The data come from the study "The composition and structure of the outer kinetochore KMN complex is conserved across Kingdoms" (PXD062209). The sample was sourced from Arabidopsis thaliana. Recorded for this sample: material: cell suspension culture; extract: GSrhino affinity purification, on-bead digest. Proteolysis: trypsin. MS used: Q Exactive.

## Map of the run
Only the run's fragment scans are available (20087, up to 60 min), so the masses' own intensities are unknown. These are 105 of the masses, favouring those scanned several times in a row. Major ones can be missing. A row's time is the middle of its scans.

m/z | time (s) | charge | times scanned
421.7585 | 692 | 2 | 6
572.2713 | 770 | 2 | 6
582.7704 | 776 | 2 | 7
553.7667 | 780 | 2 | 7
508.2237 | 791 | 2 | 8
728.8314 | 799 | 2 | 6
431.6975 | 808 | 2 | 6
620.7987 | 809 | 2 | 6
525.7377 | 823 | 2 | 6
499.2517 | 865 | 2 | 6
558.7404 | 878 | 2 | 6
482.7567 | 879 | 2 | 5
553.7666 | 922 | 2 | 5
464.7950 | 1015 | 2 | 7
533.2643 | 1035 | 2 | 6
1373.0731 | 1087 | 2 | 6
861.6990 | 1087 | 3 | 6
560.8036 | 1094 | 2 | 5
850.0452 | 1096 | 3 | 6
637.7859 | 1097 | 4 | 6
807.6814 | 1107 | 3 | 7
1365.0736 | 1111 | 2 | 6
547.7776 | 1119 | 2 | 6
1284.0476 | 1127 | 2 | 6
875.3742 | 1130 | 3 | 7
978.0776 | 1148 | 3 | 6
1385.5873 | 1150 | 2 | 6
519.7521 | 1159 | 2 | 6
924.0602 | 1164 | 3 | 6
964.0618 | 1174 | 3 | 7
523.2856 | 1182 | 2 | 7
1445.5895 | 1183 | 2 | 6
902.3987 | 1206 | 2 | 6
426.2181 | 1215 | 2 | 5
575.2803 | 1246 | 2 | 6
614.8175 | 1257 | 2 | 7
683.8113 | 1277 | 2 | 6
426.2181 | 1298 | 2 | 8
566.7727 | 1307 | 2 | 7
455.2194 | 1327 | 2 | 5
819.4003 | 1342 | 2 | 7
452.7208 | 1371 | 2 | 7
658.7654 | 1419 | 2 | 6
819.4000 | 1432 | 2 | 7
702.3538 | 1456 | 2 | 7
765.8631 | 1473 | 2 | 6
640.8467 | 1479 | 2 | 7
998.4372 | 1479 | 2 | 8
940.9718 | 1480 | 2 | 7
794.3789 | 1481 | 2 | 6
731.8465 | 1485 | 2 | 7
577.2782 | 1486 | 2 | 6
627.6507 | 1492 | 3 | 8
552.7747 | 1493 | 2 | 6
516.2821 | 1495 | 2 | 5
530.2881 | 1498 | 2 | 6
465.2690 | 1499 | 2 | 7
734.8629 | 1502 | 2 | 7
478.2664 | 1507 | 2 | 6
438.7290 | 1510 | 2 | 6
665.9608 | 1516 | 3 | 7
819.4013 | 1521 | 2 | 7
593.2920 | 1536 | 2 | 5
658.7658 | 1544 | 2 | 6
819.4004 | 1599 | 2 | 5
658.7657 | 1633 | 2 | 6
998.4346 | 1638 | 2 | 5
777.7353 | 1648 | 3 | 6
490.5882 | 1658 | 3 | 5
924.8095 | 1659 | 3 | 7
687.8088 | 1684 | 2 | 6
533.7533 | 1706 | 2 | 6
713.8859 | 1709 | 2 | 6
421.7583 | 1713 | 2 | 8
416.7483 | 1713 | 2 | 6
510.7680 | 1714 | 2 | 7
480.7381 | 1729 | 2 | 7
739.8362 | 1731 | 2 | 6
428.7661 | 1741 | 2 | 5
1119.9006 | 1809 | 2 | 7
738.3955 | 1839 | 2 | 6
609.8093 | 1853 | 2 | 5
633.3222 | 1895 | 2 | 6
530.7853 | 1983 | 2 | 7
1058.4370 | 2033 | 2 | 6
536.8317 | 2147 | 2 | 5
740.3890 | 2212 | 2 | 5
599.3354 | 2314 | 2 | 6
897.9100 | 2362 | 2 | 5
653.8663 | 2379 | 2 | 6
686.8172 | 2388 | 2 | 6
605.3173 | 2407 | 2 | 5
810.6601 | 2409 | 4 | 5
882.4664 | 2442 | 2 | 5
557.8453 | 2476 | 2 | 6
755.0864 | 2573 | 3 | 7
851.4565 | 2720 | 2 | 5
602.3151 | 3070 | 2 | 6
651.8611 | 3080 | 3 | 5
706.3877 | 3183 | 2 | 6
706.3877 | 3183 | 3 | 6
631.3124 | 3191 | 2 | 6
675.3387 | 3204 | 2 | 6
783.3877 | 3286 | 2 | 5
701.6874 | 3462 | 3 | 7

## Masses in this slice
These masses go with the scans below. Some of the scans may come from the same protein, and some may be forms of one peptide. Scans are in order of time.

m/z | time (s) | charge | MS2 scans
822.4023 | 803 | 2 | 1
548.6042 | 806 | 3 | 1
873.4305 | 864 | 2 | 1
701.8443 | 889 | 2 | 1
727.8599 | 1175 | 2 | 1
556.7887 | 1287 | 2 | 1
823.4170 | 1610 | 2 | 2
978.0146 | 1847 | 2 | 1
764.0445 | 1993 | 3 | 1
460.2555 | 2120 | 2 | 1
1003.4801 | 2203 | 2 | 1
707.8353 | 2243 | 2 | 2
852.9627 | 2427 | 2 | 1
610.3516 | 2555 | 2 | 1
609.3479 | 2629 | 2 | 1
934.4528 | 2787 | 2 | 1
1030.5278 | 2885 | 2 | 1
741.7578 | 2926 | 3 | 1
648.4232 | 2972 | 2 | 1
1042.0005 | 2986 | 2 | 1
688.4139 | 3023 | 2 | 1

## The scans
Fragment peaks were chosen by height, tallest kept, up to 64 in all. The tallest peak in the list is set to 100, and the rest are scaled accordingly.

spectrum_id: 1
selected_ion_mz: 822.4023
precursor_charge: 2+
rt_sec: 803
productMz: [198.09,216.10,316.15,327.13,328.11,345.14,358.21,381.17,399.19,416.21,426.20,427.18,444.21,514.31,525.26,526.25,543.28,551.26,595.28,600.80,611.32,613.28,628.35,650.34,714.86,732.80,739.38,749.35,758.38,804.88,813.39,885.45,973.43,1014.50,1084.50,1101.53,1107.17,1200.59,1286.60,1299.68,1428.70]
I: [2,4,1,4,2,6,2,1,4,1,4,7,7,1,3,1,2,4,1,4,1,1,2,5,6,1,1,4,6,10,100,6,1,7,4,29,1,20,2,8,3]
Annotation: 198.09 b2-H2O; 216.10 b2; 316.15 internal SEV; 327.13 b3-H2O; 328.11 b3-NH3; 345.14 b3; 358.21 y3; 416.21 a4; 426.20 b4-H2O; 427.18 b4-NH3; 444.21 b4; 514.31 y4; 525.26 b5-H2O; 526.25 b5-NH3; 543.28 b5; 551.26 y9²⁺; 600.80 y10²⁺; 611.32 y5-NH3; 613.28 b6-NH3; 628.35 y5; 650.34 y11²⁺; 714.86 y12²⁺; 739.38 y6-NH3; 749.35 b13²⁺; 758.38 y13²⁺; 813.39 parent-H2O²⁺; 885.45 y7; 1014.50 y8; 1084.50 y9-NH3; 1101.53 y9; 1200.59 y10; 1286.60 b11; 1299.68 y11; 1428.70 y12
Call: QSEVVSEEQNRPNK
Est. probability: 99%
From: At5g59460 (At5g59460, Q9LTI4)

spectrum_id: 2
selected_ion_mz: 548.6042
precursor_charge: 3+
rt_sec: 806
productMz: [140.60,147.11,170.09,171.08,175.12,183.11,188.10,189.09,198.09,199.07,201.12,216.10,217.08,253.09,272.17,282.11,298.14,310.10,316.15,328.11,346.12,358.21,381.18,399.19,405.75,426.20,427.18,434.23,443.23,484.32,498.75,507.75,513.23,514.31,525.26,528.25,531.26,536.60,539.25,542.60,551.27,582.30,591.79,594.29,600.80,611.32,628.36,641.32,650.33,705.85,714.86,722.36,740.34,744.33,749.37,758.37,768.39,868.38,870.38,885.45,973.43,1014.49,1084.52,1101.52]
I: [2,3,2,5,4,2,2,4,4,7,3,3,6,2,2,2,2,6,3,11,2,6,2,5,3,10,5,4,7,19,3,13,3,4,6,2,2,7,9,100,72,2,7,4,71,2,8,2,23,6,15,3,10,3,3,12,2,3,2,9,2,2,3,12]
The same neutral mass as scan 1, in a different charge state and at about the same time. Shared peaks include scan 1's y7, y8, y9, y9²⁺, y10²⁺, y11²⁺, y12²⁺ and y13²⁺.
Annotation: 147.11 y1; 188.10 a2; 189.09 internal SE-CO; 198.09 b2-H2O; 199.07 b2-NH3; 216.10 b2; 217.08 internal SE; 298.14 internal SEV-H2O; 316.15 internal SEV; 328.11 b3-NH3; 346.12 internal SEE; 358.21 y3; 426.20 b4-H2O; 427.18 b4-NH3; 434.23 y7-H2O²⁺; 443.23 y7²⁺; 498.75 y8-H2O²⁺; 507.75 y8²⁺; 514.31 y4; 525.26 b5-H2O; 528.25 internal EQNR; 542.60 parent-H2O³⁺; 551.27 y9²⁺; 591.79 y10-H2O²⁺; 600.80 y10²⁺; 611.32 y5-NH3; 628.36 y5; 641.32 y11-H2O²⁺; 650.33 y11²⁺; 705.85 y12-H2O²⁺; 714.86 y12²⁺; 740.34 b13-H2O²⁺; 749.37 y13-H2O²⁺; 758.37 y13²⁺; 870.38 b8-H2O; 885.45 y7; 1014.49 y8; 1101.52 y9
Call: QSEVVSEEQNRPNK
Est. probability: 99%
From: At5g59460 (At5g59460, Q9LTI4)

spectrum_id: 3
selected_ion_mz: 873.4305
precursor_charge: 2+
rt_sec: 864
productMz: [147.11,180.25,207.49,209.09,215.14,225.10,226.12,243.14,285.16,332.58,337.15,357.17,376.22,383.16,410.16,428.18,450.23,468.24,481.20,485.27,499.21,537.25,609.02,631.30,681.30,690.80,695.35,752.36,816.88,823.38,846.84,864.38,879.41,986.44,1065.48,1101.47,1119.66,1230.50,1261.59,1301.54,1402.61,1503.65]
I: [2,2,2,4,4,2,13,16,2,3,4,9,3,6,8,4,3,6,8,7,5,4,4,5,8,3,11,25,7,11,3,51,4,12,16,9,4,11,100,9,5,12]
Annotation: 147.11 y1; 215.14 a2; 243.14 internal NK; 357.17 b3; 376.22 y3; 468.24 b4-NH3; 485.27 b4; 631.30 y12²⁺; 695.35 y13²⁺; 752.36 y14²⁺; 816.88 y15²⁺; 879.41 y8; 1065.48 y10; 1261.59 y12
Call: LENKPVGEEASSETQK
Est. probability: 99%
From: E3 ubiquitin-protein ligase UPL2 (UPL2, Q8H0T4)
Another precursor seems to contribute: QNTTAEDYAAGSSESSK [z=2] - 537.25 y5; 681.30 y7; 823.38 y9; 986.44 y10; 1101.47 y11; 1301.54 y13; 1503.65 y15

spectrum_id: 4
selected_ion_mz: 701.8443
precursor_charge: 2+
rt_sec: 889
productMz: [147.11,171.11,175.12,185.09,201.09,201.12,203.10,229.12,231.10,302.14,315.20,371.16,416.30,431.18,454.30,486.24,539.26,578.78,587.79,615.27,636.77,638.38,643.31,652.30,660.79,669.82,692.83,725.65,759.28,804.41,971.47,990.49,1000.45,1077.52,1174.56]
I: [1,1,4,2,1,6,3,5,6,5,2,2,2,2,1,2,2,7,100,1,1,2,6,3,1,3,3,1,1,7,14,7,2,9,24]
Annotation: 175.12 y1; 185.09 internal PS; 201.12 a2; 229.12 b2; 371.16 internal EPSG; 416.30 y3; 539.26 y10²⁺; 578.78 y11-H2O²⁺; 587.79 y11²⁺; 643.31 y12-H2O²⁺; 652.30 y12²⁺; 692.83 parent-H2O²⁺; 804.41 y7; 990.49 y9; 1077.52 y10; 1174.56 y11
Call: VEPSGETDGDLKR
Est. probability: 95%
From: At5g59460 (At5g59460, Q9LTI4)
Another precursor seems to contribute: TEAEPETAEEPAK [z=2] - 147.11 y1; 231.10 b2; 302.14 b3; 315.20 y3; 431.18 b4; 971.47 y9

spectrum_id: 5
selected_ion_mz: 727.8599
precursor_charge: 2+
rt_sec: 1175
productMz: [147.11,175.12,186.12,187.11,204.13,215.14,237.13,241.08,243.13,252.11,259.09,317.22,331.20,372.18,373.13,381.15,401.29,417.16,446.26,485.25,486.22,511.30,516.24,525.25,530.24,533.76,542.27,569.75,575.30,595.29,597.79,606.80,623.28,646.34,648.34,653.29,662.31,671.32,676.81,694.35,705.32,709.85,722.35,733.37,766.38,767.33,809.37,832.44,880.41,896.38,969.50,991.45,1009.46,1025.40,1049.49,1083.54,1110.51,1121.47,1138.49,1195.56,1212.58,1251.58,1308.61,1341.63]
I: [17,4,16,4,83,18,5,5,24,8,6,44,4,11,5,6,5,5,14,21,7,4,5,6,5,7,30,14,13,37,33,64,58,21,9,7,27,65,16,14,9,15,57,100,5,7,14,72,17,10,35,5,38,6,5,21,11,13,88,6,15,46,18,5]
Annotation: 147.11 y1; 186.12 y2-H2O; 187.11 y2-NH3; 204.13 y2; 215.14 a2; 237.13 internal HV; 241.08 internal EE-H2O; 243.13 b2; 252.11 internal NH; 259.09 internal EE; 317.22 y3; 372.18 b3; 373.13 internal EEN; 381.15 internal ENH; 417.16 internal SAEE; 446.26 y4; 485.25 y9²⁺; 486.22 b4; 533.76 y10-NH3²⁺; 542.27 y10²⁺; 569.75 b10²⁺; 575.30 y5; 595.29 a5; 597.79 y11-H2O²⁺; 606.80 y11²⁺; 623.28 b5; 646.34 y6; 662.31 y12-H2O²⁺; 671.32 y12²⁺; 694.35 a6; 705.32 b6-NH3; 722.35 b6; 733.37 y7; 809.37 b7; 832.44 y8; 880.41 b8; 969.50 y9; 991.45 b9-H2O; 1009.46 b9; 1083.54 y10; 1121.47 b10-NH3; 1138.49 b10; 1195.56 y11-NH3; 1212.58 y11; 1251.58 b11; 1308.61 b12; 1341.63 y12
Call: IEENHVSAEEIGK
Est. probability: 99%
From: Cyclin-H1-1 (CYCH1-1, Q8W5S1)

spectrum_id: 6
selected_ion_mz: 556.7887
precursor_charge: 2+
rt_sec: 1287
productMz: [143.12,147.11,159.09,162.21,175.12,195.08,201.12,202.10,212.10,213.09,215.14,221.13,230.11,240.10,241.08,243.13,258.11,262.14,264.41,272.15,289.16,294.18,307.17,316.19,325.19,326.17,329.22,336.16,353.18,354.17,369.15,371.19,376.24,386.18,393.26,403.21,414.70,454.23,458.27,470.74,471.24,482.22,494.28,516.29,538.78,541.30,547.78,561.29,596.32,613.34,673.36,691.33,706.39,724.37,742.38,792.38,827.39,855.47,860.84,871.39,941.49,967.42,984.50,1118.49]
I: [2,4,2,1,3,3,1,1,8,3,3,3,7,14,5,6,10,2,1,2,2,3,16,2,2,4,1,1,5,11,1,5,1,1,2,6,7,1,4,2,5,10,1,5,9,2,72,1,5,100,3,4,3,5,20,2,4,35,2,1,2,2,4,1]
Annotation: 175.12 y1; 215.14 internal EL-CO; 230.11 a2; 240.10 b2-H2O; 241.08 b2-NH3; 243.13 internal EL; 258.11 b2; 289.16 y2; 307.17 y5²⁺; 325.19 internal PLN; 353.18 b3-H2O; 354.17 b3-NH3; 371.19 b3; 386.18 y3-NH3; 403.21 y3; 454.23 internal EPLN; 482.22 b4-H2O; 516.29 y4; 547.78 parent-H2O²⁺; 596.32 y5-NH3; 613.34 y5; 724.37 y6-H2O; 742.38 y6; 855.47 y7; 984.50 y8
Call: QELEPLNNR
Est. probability: 99%
From: Serine/threonine-protein kinase RUNKEL (RUK, F4JY37)

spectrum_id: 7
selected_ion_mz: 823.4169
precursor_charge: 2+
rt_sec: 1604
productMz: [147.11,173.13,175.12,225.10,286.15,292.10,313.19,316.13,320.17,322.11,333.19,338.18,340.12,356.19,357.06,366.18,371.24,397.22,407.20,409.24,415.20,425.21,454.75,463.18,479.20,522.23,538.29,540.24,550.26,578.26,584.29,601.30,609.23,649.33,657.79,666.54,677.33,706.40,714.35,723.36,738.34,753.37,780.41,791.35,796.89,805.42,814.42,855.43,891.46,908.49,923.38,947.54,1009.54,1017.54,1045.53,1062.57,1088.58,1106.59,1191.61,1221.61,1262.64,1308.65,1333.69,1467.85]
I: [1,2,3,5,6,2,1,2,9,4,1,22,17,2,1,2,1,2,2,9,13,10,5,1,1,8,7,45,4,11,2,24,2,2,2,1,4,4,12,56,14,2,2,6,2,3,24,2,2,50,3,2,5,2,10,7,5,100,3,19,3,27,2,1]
Annotation: 173.13 a2; 175.12 y1; 225.10 internal HS; 320.17 b3-H2O; 322.11 internal HSD-H2O; 333.19 y3; 338.18 b3; 340.12 internal HSD; 397.22 y8-H2O²⁺; 407.20 b4-H2O; 409.24 internal TPPL; 425.21 b4; 454.75 y9²⁺; 522.23 b5-H2O; 540.24 b5; 601.30 y6; 714.35 y14-H2O²⁺; 723.36 y14²⁺; 738.34 b7; 814.42 parent-H2O²⁺; 891.46 y9-NH3; 908.49 y9; 1009.54 y10; 1017.54 a10; 1045.53 b10; 1088.58 y11-H2O; 1106.59 y11; 1221.61 y12; 1308.65 y13
Call: SIHSDPTPPLPGNASR
Est. probability: 99%
From: Serine/threonine-protein kinase RUNKEL (RUK, F4JY37)

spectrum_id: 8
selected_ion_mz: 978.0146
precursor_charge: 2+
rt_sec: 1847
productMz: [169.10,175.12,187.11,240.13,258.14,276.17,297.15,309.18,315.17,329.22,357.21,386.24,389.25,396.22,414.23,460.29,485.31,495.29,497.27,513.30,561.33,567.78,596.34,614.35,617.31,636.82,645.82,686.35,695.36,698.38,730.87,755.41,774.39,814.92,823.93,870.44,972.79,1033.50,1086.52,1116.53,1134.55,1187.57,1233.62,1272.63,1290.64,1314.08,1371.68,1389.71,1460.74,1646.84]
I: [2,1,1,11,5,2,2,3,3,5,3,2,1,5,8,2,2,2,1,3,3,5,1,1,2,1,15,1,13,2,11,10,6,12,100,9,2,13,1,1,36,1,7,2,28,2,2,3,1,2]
Annotation: none made
Call: none found

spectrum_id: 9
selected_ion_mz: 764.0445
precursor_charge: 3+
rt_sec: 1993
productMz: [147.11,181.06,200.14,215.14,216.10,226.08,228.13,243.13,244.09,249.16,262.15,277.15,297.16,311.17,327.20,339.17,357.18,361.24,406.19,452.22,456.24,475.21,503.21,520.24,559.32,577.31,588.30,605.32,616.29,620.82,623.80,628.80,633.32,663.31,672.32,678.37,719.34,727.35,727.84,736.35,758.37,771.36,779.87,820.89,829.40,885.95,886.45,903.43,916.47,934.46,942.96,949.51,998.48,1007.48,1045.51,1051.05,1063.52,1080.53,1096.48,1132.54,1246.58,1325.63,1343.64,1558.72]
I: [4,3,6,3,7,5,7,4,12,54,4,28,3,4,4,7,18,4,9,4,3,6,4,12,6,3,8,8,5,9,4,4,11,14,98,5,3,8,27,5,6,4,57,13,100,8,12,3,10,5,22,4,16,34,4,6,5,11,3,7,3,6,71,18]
Annotation: 147.11 y1; 200.14 internal NI-CO; 215.14 internal LT; 216.10 internal SQ; 226.08 internal EN-H2O; 228.13 internal NI; 243.13 internal LE; 244.09 internal EN; 249.16 a2; 277.15 b2; 327.20 internal NIV; 339.17 internal LEN-H2O; 357.18 internal LEN; 361.24 y3; 406.19 b3; 456.24 internal ENIV; 503.21 b4-NH3; 520.24 b4; 577.31 y5; 605.32 a5; 616.29 b5-NH3; 623.80 y11²⁺; 633.32 b5; 663.31 y12-H2O²⁺; 672.32 y12²⁺; 678.37 y6; 727.35 y13-H2O²⁺; 727.84 y13-NH3²⁺; 736.35 y13²⁺; 758.37 parent-NH3³⁺; 771.36 y14-NH3²⁺; 779.87 y14²⁺; 820.89 y15-NH3²⁺; 829.40 y15²⁺; 885.95 y16²⁺; 886.45 y16²⁺ iso1; 916.47 y8; 934.46 y17-NH3²⁺; 942.96 y17²⁺; 998.48 y18-H2O²⁺; 1007.48 y18²⁺; 1045.51 y9; 1132.54 y10; 1246.58 y11; 1325.63 y12-H2O; 1343.64 y12; 1558.72 y14
Call: YLENIVSQPNSEHTTSELTK
Est. probability: 99%
From: Cyclin-H1-1 (CYCH1-1, Q8W5S1)

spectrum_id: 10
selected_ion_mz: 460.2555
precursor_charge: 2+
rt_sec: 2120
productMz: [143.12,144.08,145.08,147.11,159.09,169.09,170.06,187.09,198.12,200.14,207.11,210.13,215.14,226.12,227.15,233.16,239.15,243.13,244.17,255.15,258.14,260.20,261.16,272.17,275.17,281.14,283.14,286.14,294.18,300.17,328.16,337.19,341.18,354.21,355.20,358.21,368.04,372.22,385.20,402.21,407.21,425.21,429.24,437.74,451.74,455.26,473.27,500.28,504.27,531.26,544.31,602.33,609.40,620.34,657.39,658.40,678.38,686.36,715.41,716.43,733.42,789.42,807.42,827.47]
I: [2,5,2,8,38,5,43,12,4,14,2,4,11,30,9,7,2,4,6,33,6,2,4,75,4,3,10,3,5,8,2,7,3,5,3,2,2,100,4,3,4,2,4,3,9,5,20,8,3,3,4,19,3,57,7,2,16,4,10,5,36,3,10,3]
Annotation: 147.11 y1; 159.09 immonium W; 198.12 internal PQ-CO; 226.12 internal PQ; 233.16 internal IF-CO; 258.14 y2-NH3; 261.16 internal IF; 272.17 a2; 275.17 y2; 300.17 b2; 354.21 y3-H2O; 355.20 y3-NH3; 358.21 y6-H2O²⁺; 372.22 y3; 451.74 parent-NH3²⁺; 455.26 y4-H2O; 473.27 y4; 602.33 y5-H2O; 620.34 y5; 715.41 y6-H2O; 733.42 y6
Call: WIFTPQK
Est. probability: 99%
From: Cyclin-H1-1 (CYCH1-1, Q8W5S1)

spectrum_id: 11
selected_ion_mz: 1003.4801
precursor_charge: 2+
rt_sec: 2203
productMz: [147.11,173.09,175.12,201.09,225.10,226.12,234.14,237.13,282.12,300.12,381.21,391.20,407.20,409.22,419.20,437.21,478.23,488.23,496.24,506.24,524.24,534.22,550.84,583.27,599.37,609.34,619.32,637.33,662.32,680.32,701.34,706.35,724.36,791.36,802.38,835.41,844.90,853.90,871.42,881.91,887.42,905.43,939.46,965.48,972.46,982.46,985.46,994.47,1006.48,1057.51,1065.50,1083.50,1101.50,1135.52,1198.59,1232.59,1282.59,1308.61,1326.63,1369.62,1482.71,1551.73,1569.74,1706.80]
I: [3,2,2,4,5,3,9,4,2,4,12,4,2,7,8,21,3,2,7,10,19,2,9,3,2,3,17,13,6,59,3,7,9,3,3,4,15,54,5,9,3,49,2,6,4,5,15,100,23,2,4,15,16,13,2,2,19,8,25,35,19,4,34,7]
Annotation: 147.11 y1; 173.09 a2; 201.09 b2; 225.10 internal HS; 226.12 internal PQ; 234.14 y2; 237.13 internal VH; 300.12 internal PSD; 381.21 y3; 409.22 a4; 419.20 b4-H2O; 437.21 b4; 478.23 y4-H2O; 496.24 y4; 506.24 b5-H2O; 524.24 b5; 534.22 internal PSDFS; 583.27 y5; 609.34 a6; 619.32 b6-H2O; 637.33 b6; 662.32 y6-H2O; 680.32 y6; 706.35 b7-H2O; 724.36 b7; 791.36 y7-NH3; 844.90 y15-H2O²⁺; 853.90 y15²⁺; 871.42 b8; 887.42 y8-H2O; 905.43 y8; 982.46 b9-H2O; 994.47 parent-H2O²⁺; 1006.48 y9; 1083.50 b10-H2O; 1135.52 y10; 1282.59 y11; 1308.61 b12-H2O; 1326.63 b12; 1369.62 y12; 1482.71 y13; 1551.73 y14-H2O; 1569.74 y14; 1706.80 y15
Call: EAVHSLSFETPQPSDFSK
Est. probability: 99%
From: Serine/threonine-protein kinase RUNKEL (RUK, F4JY37)

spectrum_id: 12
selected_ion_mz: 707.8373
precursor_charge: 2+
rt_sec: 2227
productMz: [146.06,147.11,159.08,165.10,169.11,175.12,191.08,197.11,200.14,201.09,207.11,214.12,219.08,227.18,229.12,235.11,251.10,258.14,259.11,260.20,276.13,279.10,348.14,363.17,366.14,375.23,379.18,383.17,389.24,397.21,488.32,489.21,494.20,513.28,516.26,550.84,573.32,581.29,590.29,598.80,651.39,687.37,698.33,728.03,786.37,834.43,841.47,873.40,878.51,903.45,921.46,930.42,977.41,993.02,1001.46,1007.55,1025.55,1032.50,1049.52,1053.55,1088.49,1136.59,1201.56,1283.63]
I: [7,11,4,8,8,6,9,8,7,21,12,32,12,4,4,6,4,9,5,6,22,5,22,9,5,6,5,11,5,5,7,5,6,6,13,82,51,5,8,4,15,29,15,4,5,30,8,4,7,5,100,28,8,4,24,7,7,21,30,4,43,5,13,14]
Annotation: 147.11 y1; 191.08 a2; 207.11 internal SF-CO; 219.08 b2; 235.11 internal SF; 258.14 y2-H2O; 276.13 internal FQ; 348.14 b3-H2O; 363.17 internal SFQ; 366.14 b3; 389.24 y3; 494.20 b4; 516.26 y9-H2O²⁺; 573.32 y5; 590.29 y10-NH3²⁺; 598.80 y10²⁺; 687.37 y6; 834.43 y7; 903.45 y8-H2O; 921.46 y8; 1032.50 y9-NH3; 1049.52 y9; 1283.63 y11
Call: MSFQSFNPSIEK
Est. probability: 99%
From: At5g59460 (At5g59460, Q9LTI4)

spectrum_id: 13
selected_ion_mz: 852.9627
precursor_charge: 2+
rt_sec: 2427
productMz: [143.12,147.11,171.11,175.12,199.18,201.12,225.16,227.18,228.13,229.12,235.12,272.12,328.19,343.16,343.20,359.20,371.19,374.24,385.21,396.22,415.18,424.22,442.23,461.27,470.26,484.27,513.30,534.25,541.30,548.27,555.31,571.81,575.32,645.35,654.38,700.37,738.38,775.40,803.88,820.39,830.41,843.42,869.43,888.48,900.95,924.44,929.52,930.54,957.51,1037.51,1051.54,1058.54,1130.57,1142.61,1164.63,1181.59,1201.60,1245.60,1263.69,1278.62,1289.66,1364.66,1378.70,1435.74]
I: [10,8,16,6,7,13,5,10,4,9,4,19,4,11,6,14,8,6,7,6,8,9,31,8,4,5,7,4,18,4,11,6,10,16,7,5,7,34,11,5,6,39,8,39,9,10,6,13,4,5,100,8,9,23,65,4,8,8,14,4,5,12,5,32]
Annotation: 143.12 a2; 147.11 y1; 171.11 b2; 228.13 internal AVG; 272.12 internal VGD; 328.19 internal DVI; 343.16 internal AVGD; 371.19 internal VGDV; 374.24 y4; 385.21 internal GDVI; 424.22 b5-H2O; 442.23 b5; 461.27 y5; 513.30 a6; 541.30 b6; 575.32 y6; 654.38 b7; 775.40 y8; 888.48 y9; 930.54 b9; 1051.54 y10; 1164.63 y11; 1263.69 y12; 1435.74 y14
Call: VAVGDVIYIEANSGAVK
Est. probability: 99%
From: RuvB-like protein 1 (RIN1, Q9FMR9)

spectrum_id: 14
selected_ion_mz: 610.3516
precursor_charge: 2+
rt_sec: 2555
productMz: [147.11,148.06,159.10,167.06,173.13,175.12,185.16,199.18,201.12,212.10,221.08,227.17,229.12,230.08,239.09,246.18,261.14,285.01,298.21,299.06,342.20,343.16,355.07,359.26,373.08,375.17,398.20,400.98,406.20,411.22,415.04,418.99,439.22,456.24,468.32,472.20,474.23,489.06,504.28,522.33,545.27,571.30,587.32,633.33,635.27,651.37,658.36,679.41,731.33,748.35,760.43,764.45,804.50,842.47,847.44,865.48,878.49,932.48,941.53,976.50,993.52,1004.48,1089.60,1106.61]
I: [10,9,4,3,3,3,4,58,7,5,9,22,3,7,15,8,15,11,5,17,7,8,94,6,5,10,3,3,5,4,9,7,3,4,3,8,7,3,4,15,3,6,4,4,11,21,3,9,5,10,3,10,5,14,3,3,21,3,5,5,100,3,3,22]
Annotation: 147.11 y1; 199.18 a2; 201.12 internal LD-CO; 227.17 b2; 229.12 internal LD; 230.08 internal DN; 246.18 y2; 342.20 b3; 343.16 internal LDN; 359.26 y3; 406.20 internal IEY; 439.22 b4-NH3; 456.24 b4; 472.20 internal DNIE; 522.33 y4; 651.37 y5; 764.45 y6; 878.49 y7; 976.50 y8-NH3; 993.52 y8; 1106.61 y9
Call: LLDNIEYLVK
Est. probability: 99%
From: Cyclin-H1-1 (CYCH1-1, Q8W5S1)

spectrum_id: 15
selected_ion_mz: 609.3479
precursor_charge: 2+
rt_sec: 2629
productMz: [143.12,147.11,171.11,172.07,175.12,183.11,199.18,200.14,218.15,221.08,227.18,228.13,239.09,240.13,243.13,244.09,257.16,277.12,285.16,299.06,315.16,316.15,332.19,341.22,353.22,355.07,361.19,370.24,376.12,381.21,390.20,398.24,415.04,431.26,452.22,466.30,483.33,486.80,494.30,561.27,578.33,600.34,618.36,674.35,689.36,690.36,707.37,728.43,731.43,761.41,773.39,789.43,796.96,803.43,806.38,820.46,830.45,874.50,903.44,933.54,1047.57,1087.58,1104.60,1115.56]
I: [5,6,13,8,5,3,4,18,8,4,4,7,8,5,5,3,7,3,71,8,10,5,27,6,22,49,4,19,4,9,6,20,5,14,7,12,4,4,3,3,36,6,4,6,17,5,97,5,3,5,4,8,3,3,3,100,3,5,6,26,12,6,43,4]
Annotation: 143.12 a2; 147.11 y1; 171.11 b2; 172.07 internal GN; 199.18 internal LL-CO; 200.14 y2-H2O; 218.15 y2; 227.18 internal LL; 228.13 internal NL; 243.13 internal LE; 257.16 a3; 277.12 internal EF; 285.16 b3; 315.16 y3-NH3; 332.19 y3; 341.22 internal NLL; 361.19 internal FVN; 370.24 a4; 381.21 b4-NH3; 390.20 internal LEF; 398.24 b4; 431.26 y4; 494.30 b5-NH3; 578.33 y5; 600.34 parent-H2O²⁺; 689.36 y6-H2O; 707.37 y6; 803.43 y7-NH3; 820.46 y7; 933.54 y8; 1047.57 y9; 1087.58 y10-NH3; 1104.60 y10
Call: IGNLLEFVNAK
Est. probability: 99%
From: Serine/threonine-protein kinase RUNKEL (RUK, F4JY37)

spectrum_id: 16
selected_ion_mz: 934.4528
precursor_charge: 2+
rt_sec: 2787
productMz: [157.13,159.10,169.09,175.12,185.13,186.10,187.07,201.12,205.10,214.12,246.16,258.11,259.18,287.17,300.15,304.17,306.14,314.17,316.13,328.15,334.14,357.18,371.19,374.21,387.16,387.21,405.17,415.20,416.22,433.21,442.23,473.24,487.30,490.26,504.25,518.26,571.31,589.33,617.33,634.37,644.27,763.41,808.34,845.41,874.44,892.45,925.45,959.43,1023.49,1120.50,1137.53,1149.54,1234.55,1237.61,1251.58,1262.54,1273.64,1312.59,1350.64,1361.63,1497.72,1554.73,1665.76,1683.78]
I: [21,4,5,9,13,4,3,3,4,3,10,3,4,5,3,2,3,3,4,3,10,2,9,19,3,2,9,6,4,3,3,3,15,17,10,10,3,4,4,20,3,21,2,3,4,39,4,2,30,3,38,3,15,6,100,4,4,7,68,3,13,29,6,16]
Annotation: 157.13 a2; 175.12 y1; 185.13 b2; 187.07 internal EG; 205.10 internal GF; 214.12 internal VN; 246.16 y2; 300.15 internal IEG; 304.17 internal GFV; 314.17 b3; 316.13 internal EGF-H2O; 334.14 internal EGF; 371.19 b4; 374.21 y3; 433.21 internal EGFV; 487.30 y4; 490.26 a5; 518.26 b5; 589.33 a6; 617.33 b6; 634.37 y5; 763.41 y6; 845.41 b8; 874.44 y7-H2O; 892.45 y7; 925.45 parent-H2O²⁺; 959.43 b9-NH3; 1023.49 y8; 1120.50 y9-NH3; 1137.53 y9; 1234.55 b11; 1251.58 y10; 1350.64 y11; 1497.72 y12; 1554.73 y13; 1665.76 y14-H2O; 1683.78 y14
Call: AIEGFVNNMEEFLQAR
Est. probability: 99%
From: Cyclin-H1-1 (CYCH1-1, Q8W5S1)

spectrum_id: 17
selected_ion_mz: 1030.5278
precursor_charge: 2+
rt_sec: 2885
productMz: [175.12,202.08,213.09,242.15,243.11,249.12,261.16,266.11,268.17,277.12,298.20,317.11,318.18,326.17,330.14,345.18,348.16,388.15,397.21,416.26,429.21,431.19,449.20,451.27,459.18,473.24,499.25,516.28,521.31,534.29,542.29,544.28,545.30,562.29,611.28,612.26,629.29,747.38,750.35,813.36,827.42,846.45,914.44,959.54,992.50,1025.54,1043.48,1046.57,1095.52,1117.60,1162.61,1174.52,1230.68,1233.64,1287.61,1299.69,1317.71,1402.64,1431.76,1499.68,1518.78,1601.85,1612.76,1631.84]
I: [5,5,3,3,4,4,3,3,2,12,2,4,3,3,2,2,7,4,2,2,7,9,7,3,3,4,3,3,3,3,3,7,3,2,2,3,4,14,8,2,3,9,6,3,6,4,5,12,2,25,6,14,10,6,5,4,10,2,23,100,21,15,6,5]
Annotation: 175.12 y1; 202.08 b2; 242.15 internal AGL; 317.11 b3; 388.15 b4; 416.26 y3; 431.19 internal VAME; 459.18 b5; 545.30 y4; 611.28 b7-H2O; 612.26 b7-NH3; 629.29 b7; 747.38 y6; 846.45 y7; 959.54 y8; 1046.57 y9; 1117.60 y10; 1230.68 y11; 1299.69 y12-H2O; 1317.71 y12; 1431.76 y13; 1601.85 y15
Call: NSDAAGLNSIASLVAMELQR
Est. probability: 99%
From: Serine/threonine-protein kinase RUNKEL (RUK, F4JY37)
Another precursor seems to contribute: FEATLPDIMESFNDLYR [z=2] - 277.12 b2; 348.16 b3; 449.20 b4; 451.27 y3; 562.29 b5; 914.44 y7; 1043.48 y8; 1174.52 y9; 1287.61 y10; 1402.64 y11; 1499.68 y12; 1612.76 y13

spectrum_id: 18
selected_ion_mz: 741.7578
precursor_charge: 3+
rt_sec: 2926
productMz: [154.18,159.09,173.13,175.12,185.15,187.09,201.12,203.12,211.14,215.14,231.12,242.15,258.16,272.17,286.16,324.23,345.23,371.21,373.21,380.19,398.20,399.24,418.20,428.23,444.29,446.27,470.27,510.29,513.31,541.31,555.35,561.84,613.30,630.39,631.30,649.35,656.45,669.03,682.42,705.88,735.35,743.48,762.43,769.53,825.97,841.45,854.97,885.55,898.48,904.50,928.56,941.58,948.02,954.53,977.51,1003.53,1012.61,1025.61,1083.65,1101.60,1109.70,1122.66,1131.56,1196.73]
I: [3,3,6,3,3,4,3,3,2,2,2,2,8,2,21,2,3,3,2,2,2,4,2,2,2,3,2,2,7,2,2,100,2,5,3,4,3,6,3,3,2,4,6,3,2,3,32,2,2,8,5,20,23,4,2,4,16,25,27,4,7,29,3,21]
Annotation: 173.13 internal SL-CO; 175.12 y1; 201.12 internal SL; 203.12 a2; 211.14 internal PL; 215.14 internal LT; 231.12 b2; 242.15 internal QL; 324.23 internal PLL; 380.19 internal PPGQ; 446.27 y4; 513.31 y10²⁺; 561.84 y11²⁺; 613.30 b6-H2O; 630.39 y6; 631.30 b6; 743.48 y7; 841.45 b8; 928.56 y9; 954.53 b9; 1025.61 y10; 1101.60 b10; 1122.66 y11
Call: VMLTDAPLLFPPGQLALASLR
Est. probability: 99%
From: Cyclin-H1-1 (CYCH1-1, Q8W5S1)

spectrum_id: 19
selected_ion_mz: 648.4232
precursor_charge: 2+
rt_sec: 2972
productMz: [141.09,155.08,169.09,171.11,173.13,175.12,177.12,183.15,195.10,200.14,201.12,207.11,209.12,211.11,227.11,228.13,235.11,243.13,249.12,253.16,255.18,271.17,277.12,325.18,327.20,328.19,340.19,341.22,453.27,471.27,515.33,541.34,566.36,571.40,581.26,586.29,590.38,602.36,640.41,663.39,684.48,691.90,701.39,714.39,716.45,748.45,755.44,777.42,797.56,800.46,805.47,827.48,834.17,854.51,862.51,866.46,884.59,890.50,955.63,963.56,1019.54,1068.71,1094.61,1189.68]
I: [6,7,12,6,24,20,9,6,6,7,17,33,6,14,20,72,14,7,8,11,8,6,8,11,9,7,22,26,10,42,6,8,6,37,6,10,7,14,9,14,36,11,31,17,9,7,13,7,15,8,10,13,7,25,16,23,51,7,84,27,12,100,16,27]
Annotation: 171.11 internal IG; 173.13 internal SL-CO; 175.12 y1; 200.14 a2; 201.12 internal SL; 211.11 b2-NH3; 228.13 b2; 271.17 y2-NH3; 341.22 b3; 571.40 y5; 590.38 y11-NH3²⁺; 684.48 y6; 797.56 y7; 884.59 y8; 955.63 y9; 1068.71 y10
Call: VQIASLIGLLIR
Est. probability: 99%
From: Serine/threonine-protein kinase RUNKEL (RUK, F4JY37)

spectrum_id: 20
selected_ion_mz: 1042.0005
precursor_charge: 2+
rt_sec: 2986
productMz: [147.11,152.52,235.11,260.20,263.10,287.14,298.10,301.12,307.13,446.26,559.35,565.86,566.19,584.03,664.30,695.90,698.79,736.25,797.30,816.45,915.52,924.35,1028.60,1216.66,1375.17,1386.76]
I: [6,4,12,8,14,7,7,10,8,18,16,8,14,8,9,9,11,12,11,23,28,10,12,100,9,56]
Annotation: 147.11 y1; 235.11 a2; 260.20 y2; 263.10 b2; 446.26 y4; 559.35 y5; 566.19 b5; 736.25 b7-H2O; 816.45 y7; 915.52 y8; 924.35 b9; 1028.60 y9; 1216.66 y11; 1386.76 y13
Call: DFMDGMGLGMLVEQLGELK
Est. probability: 99%
From: ATPase GET3B (GET3B, A1L4Y1)

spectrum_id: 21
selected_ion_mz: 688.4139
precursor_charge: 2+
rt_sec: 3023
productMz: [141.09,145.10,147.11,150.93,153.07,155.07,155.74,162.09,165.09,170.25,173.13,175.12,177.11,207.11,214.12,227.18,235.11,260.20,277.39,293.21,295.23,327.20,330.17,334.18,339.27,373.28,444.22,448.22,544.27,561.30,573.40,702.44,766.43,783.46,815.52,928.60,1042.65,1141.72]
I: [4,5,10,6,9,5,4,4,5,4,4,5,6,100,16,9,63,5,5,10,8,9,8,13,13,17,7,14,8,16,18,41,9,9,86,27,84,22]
Annotation: 147.11 y1; 207.11 a2; 214.12 internal VN; 227.18 internal LI; 235.11 b2; 260.20 y2; 327.20 internal VNL; 330.17 internal IES; 334.18 b3; 373.28 y3; 448.22 b4; 544.27 b5-NH3; 561.30 b5; 573.40 y5; 702.44 y6; 815.52 y7; 928.60 y8; 1042.65 y9; 1141.72 y10
Call: SFVNLIESLLIK
Est. probability: 99%
From: Serine/threonine-protein kinase RUNKEL (RUK, F4JY37)

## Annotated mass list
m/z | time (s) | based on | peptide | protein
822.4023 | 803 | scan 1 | QSEVVSEEQNRPNK | At5g59460 (Q9LTI4)
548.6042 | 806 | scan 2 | QSEVVSEEQNRPNK | At5g59460 (Q9LTI4)
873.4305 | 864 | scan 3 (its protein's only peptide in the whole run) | LENKPVGEEASSETQK | UPL2 (rests on one peptide)
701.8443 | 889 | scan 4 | VEPSGETDGDLKR | At5g59460 (Q9LTI4)
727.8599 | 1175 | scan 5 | IEENHVSAEEIGK | CYCH1-1
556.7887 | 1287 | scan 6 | QELEPLNNR | RUK
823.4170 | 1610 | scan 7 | SIHSDPTPPLPGNASR | RUK
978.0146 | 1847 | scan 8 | unlabelled | -
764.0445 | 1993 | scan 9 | YLENIVSQPNSEHTTSELTK | CYCH1-1
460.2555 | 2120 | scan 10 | WIFTPQK | CYCH1-1
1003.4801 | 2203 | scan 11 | EAVHSLSFETPQPSDFSK | RUK
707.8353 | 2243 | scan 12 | MSFQSFNPSIEK | At5g59460 (Q9LTI4)
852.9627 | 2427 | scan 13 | VAVGDVIYIEANSGAVK | RIN1
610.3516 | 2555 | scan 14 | LLDNIEYLVK | CYCH1-1
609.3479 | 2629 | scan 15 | IGNLLEFVNAK | RUK
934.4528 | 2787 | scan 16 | AIEGFVNNMEEFLQAR | CYCH1-1
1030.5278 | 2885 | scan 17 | NSDAAGLNSIASLVAMELQR | RUK
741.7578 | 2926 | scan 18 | VMLTDAPLLFPPGQLALASLR | CYCH1-1
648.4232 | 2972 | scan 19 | VQIASLIGLLIR | RUK
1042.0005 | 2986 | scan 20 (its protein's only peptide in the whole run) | DFMDGMGLGMLVEQLGELK | GET3B (rests on one peptide)
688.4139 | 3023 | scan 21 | SFVNLIESLLIK | RUK

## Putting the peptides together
- Scans 1, 2, 4 and 12: 3 peptides of At5g59460 (At5g59460, Q9LTI4). These scans cover residues 64-75, 106-118 and 120-133 of its 172 residues.
- Scans 5, 9, 10, 14, 16 and 18: 6 peptides of Cyclin-H1-1 (CYCH1-1, Q8W5S1). These scans cover residues 13-19, 136-148, 180-195, 216-236 and 250-279 of its 336 residues.
- Scans 6, 7, 11, 15, 17, 19 and 21: 7 peptides of Serine/threonine-protein kinase RUNKEL (RUK, F4JY37). These scans cover residues 209-236, 531-548, 552-560, 618-629, 1164-1174 and 1344-1363 of its 1366 residues.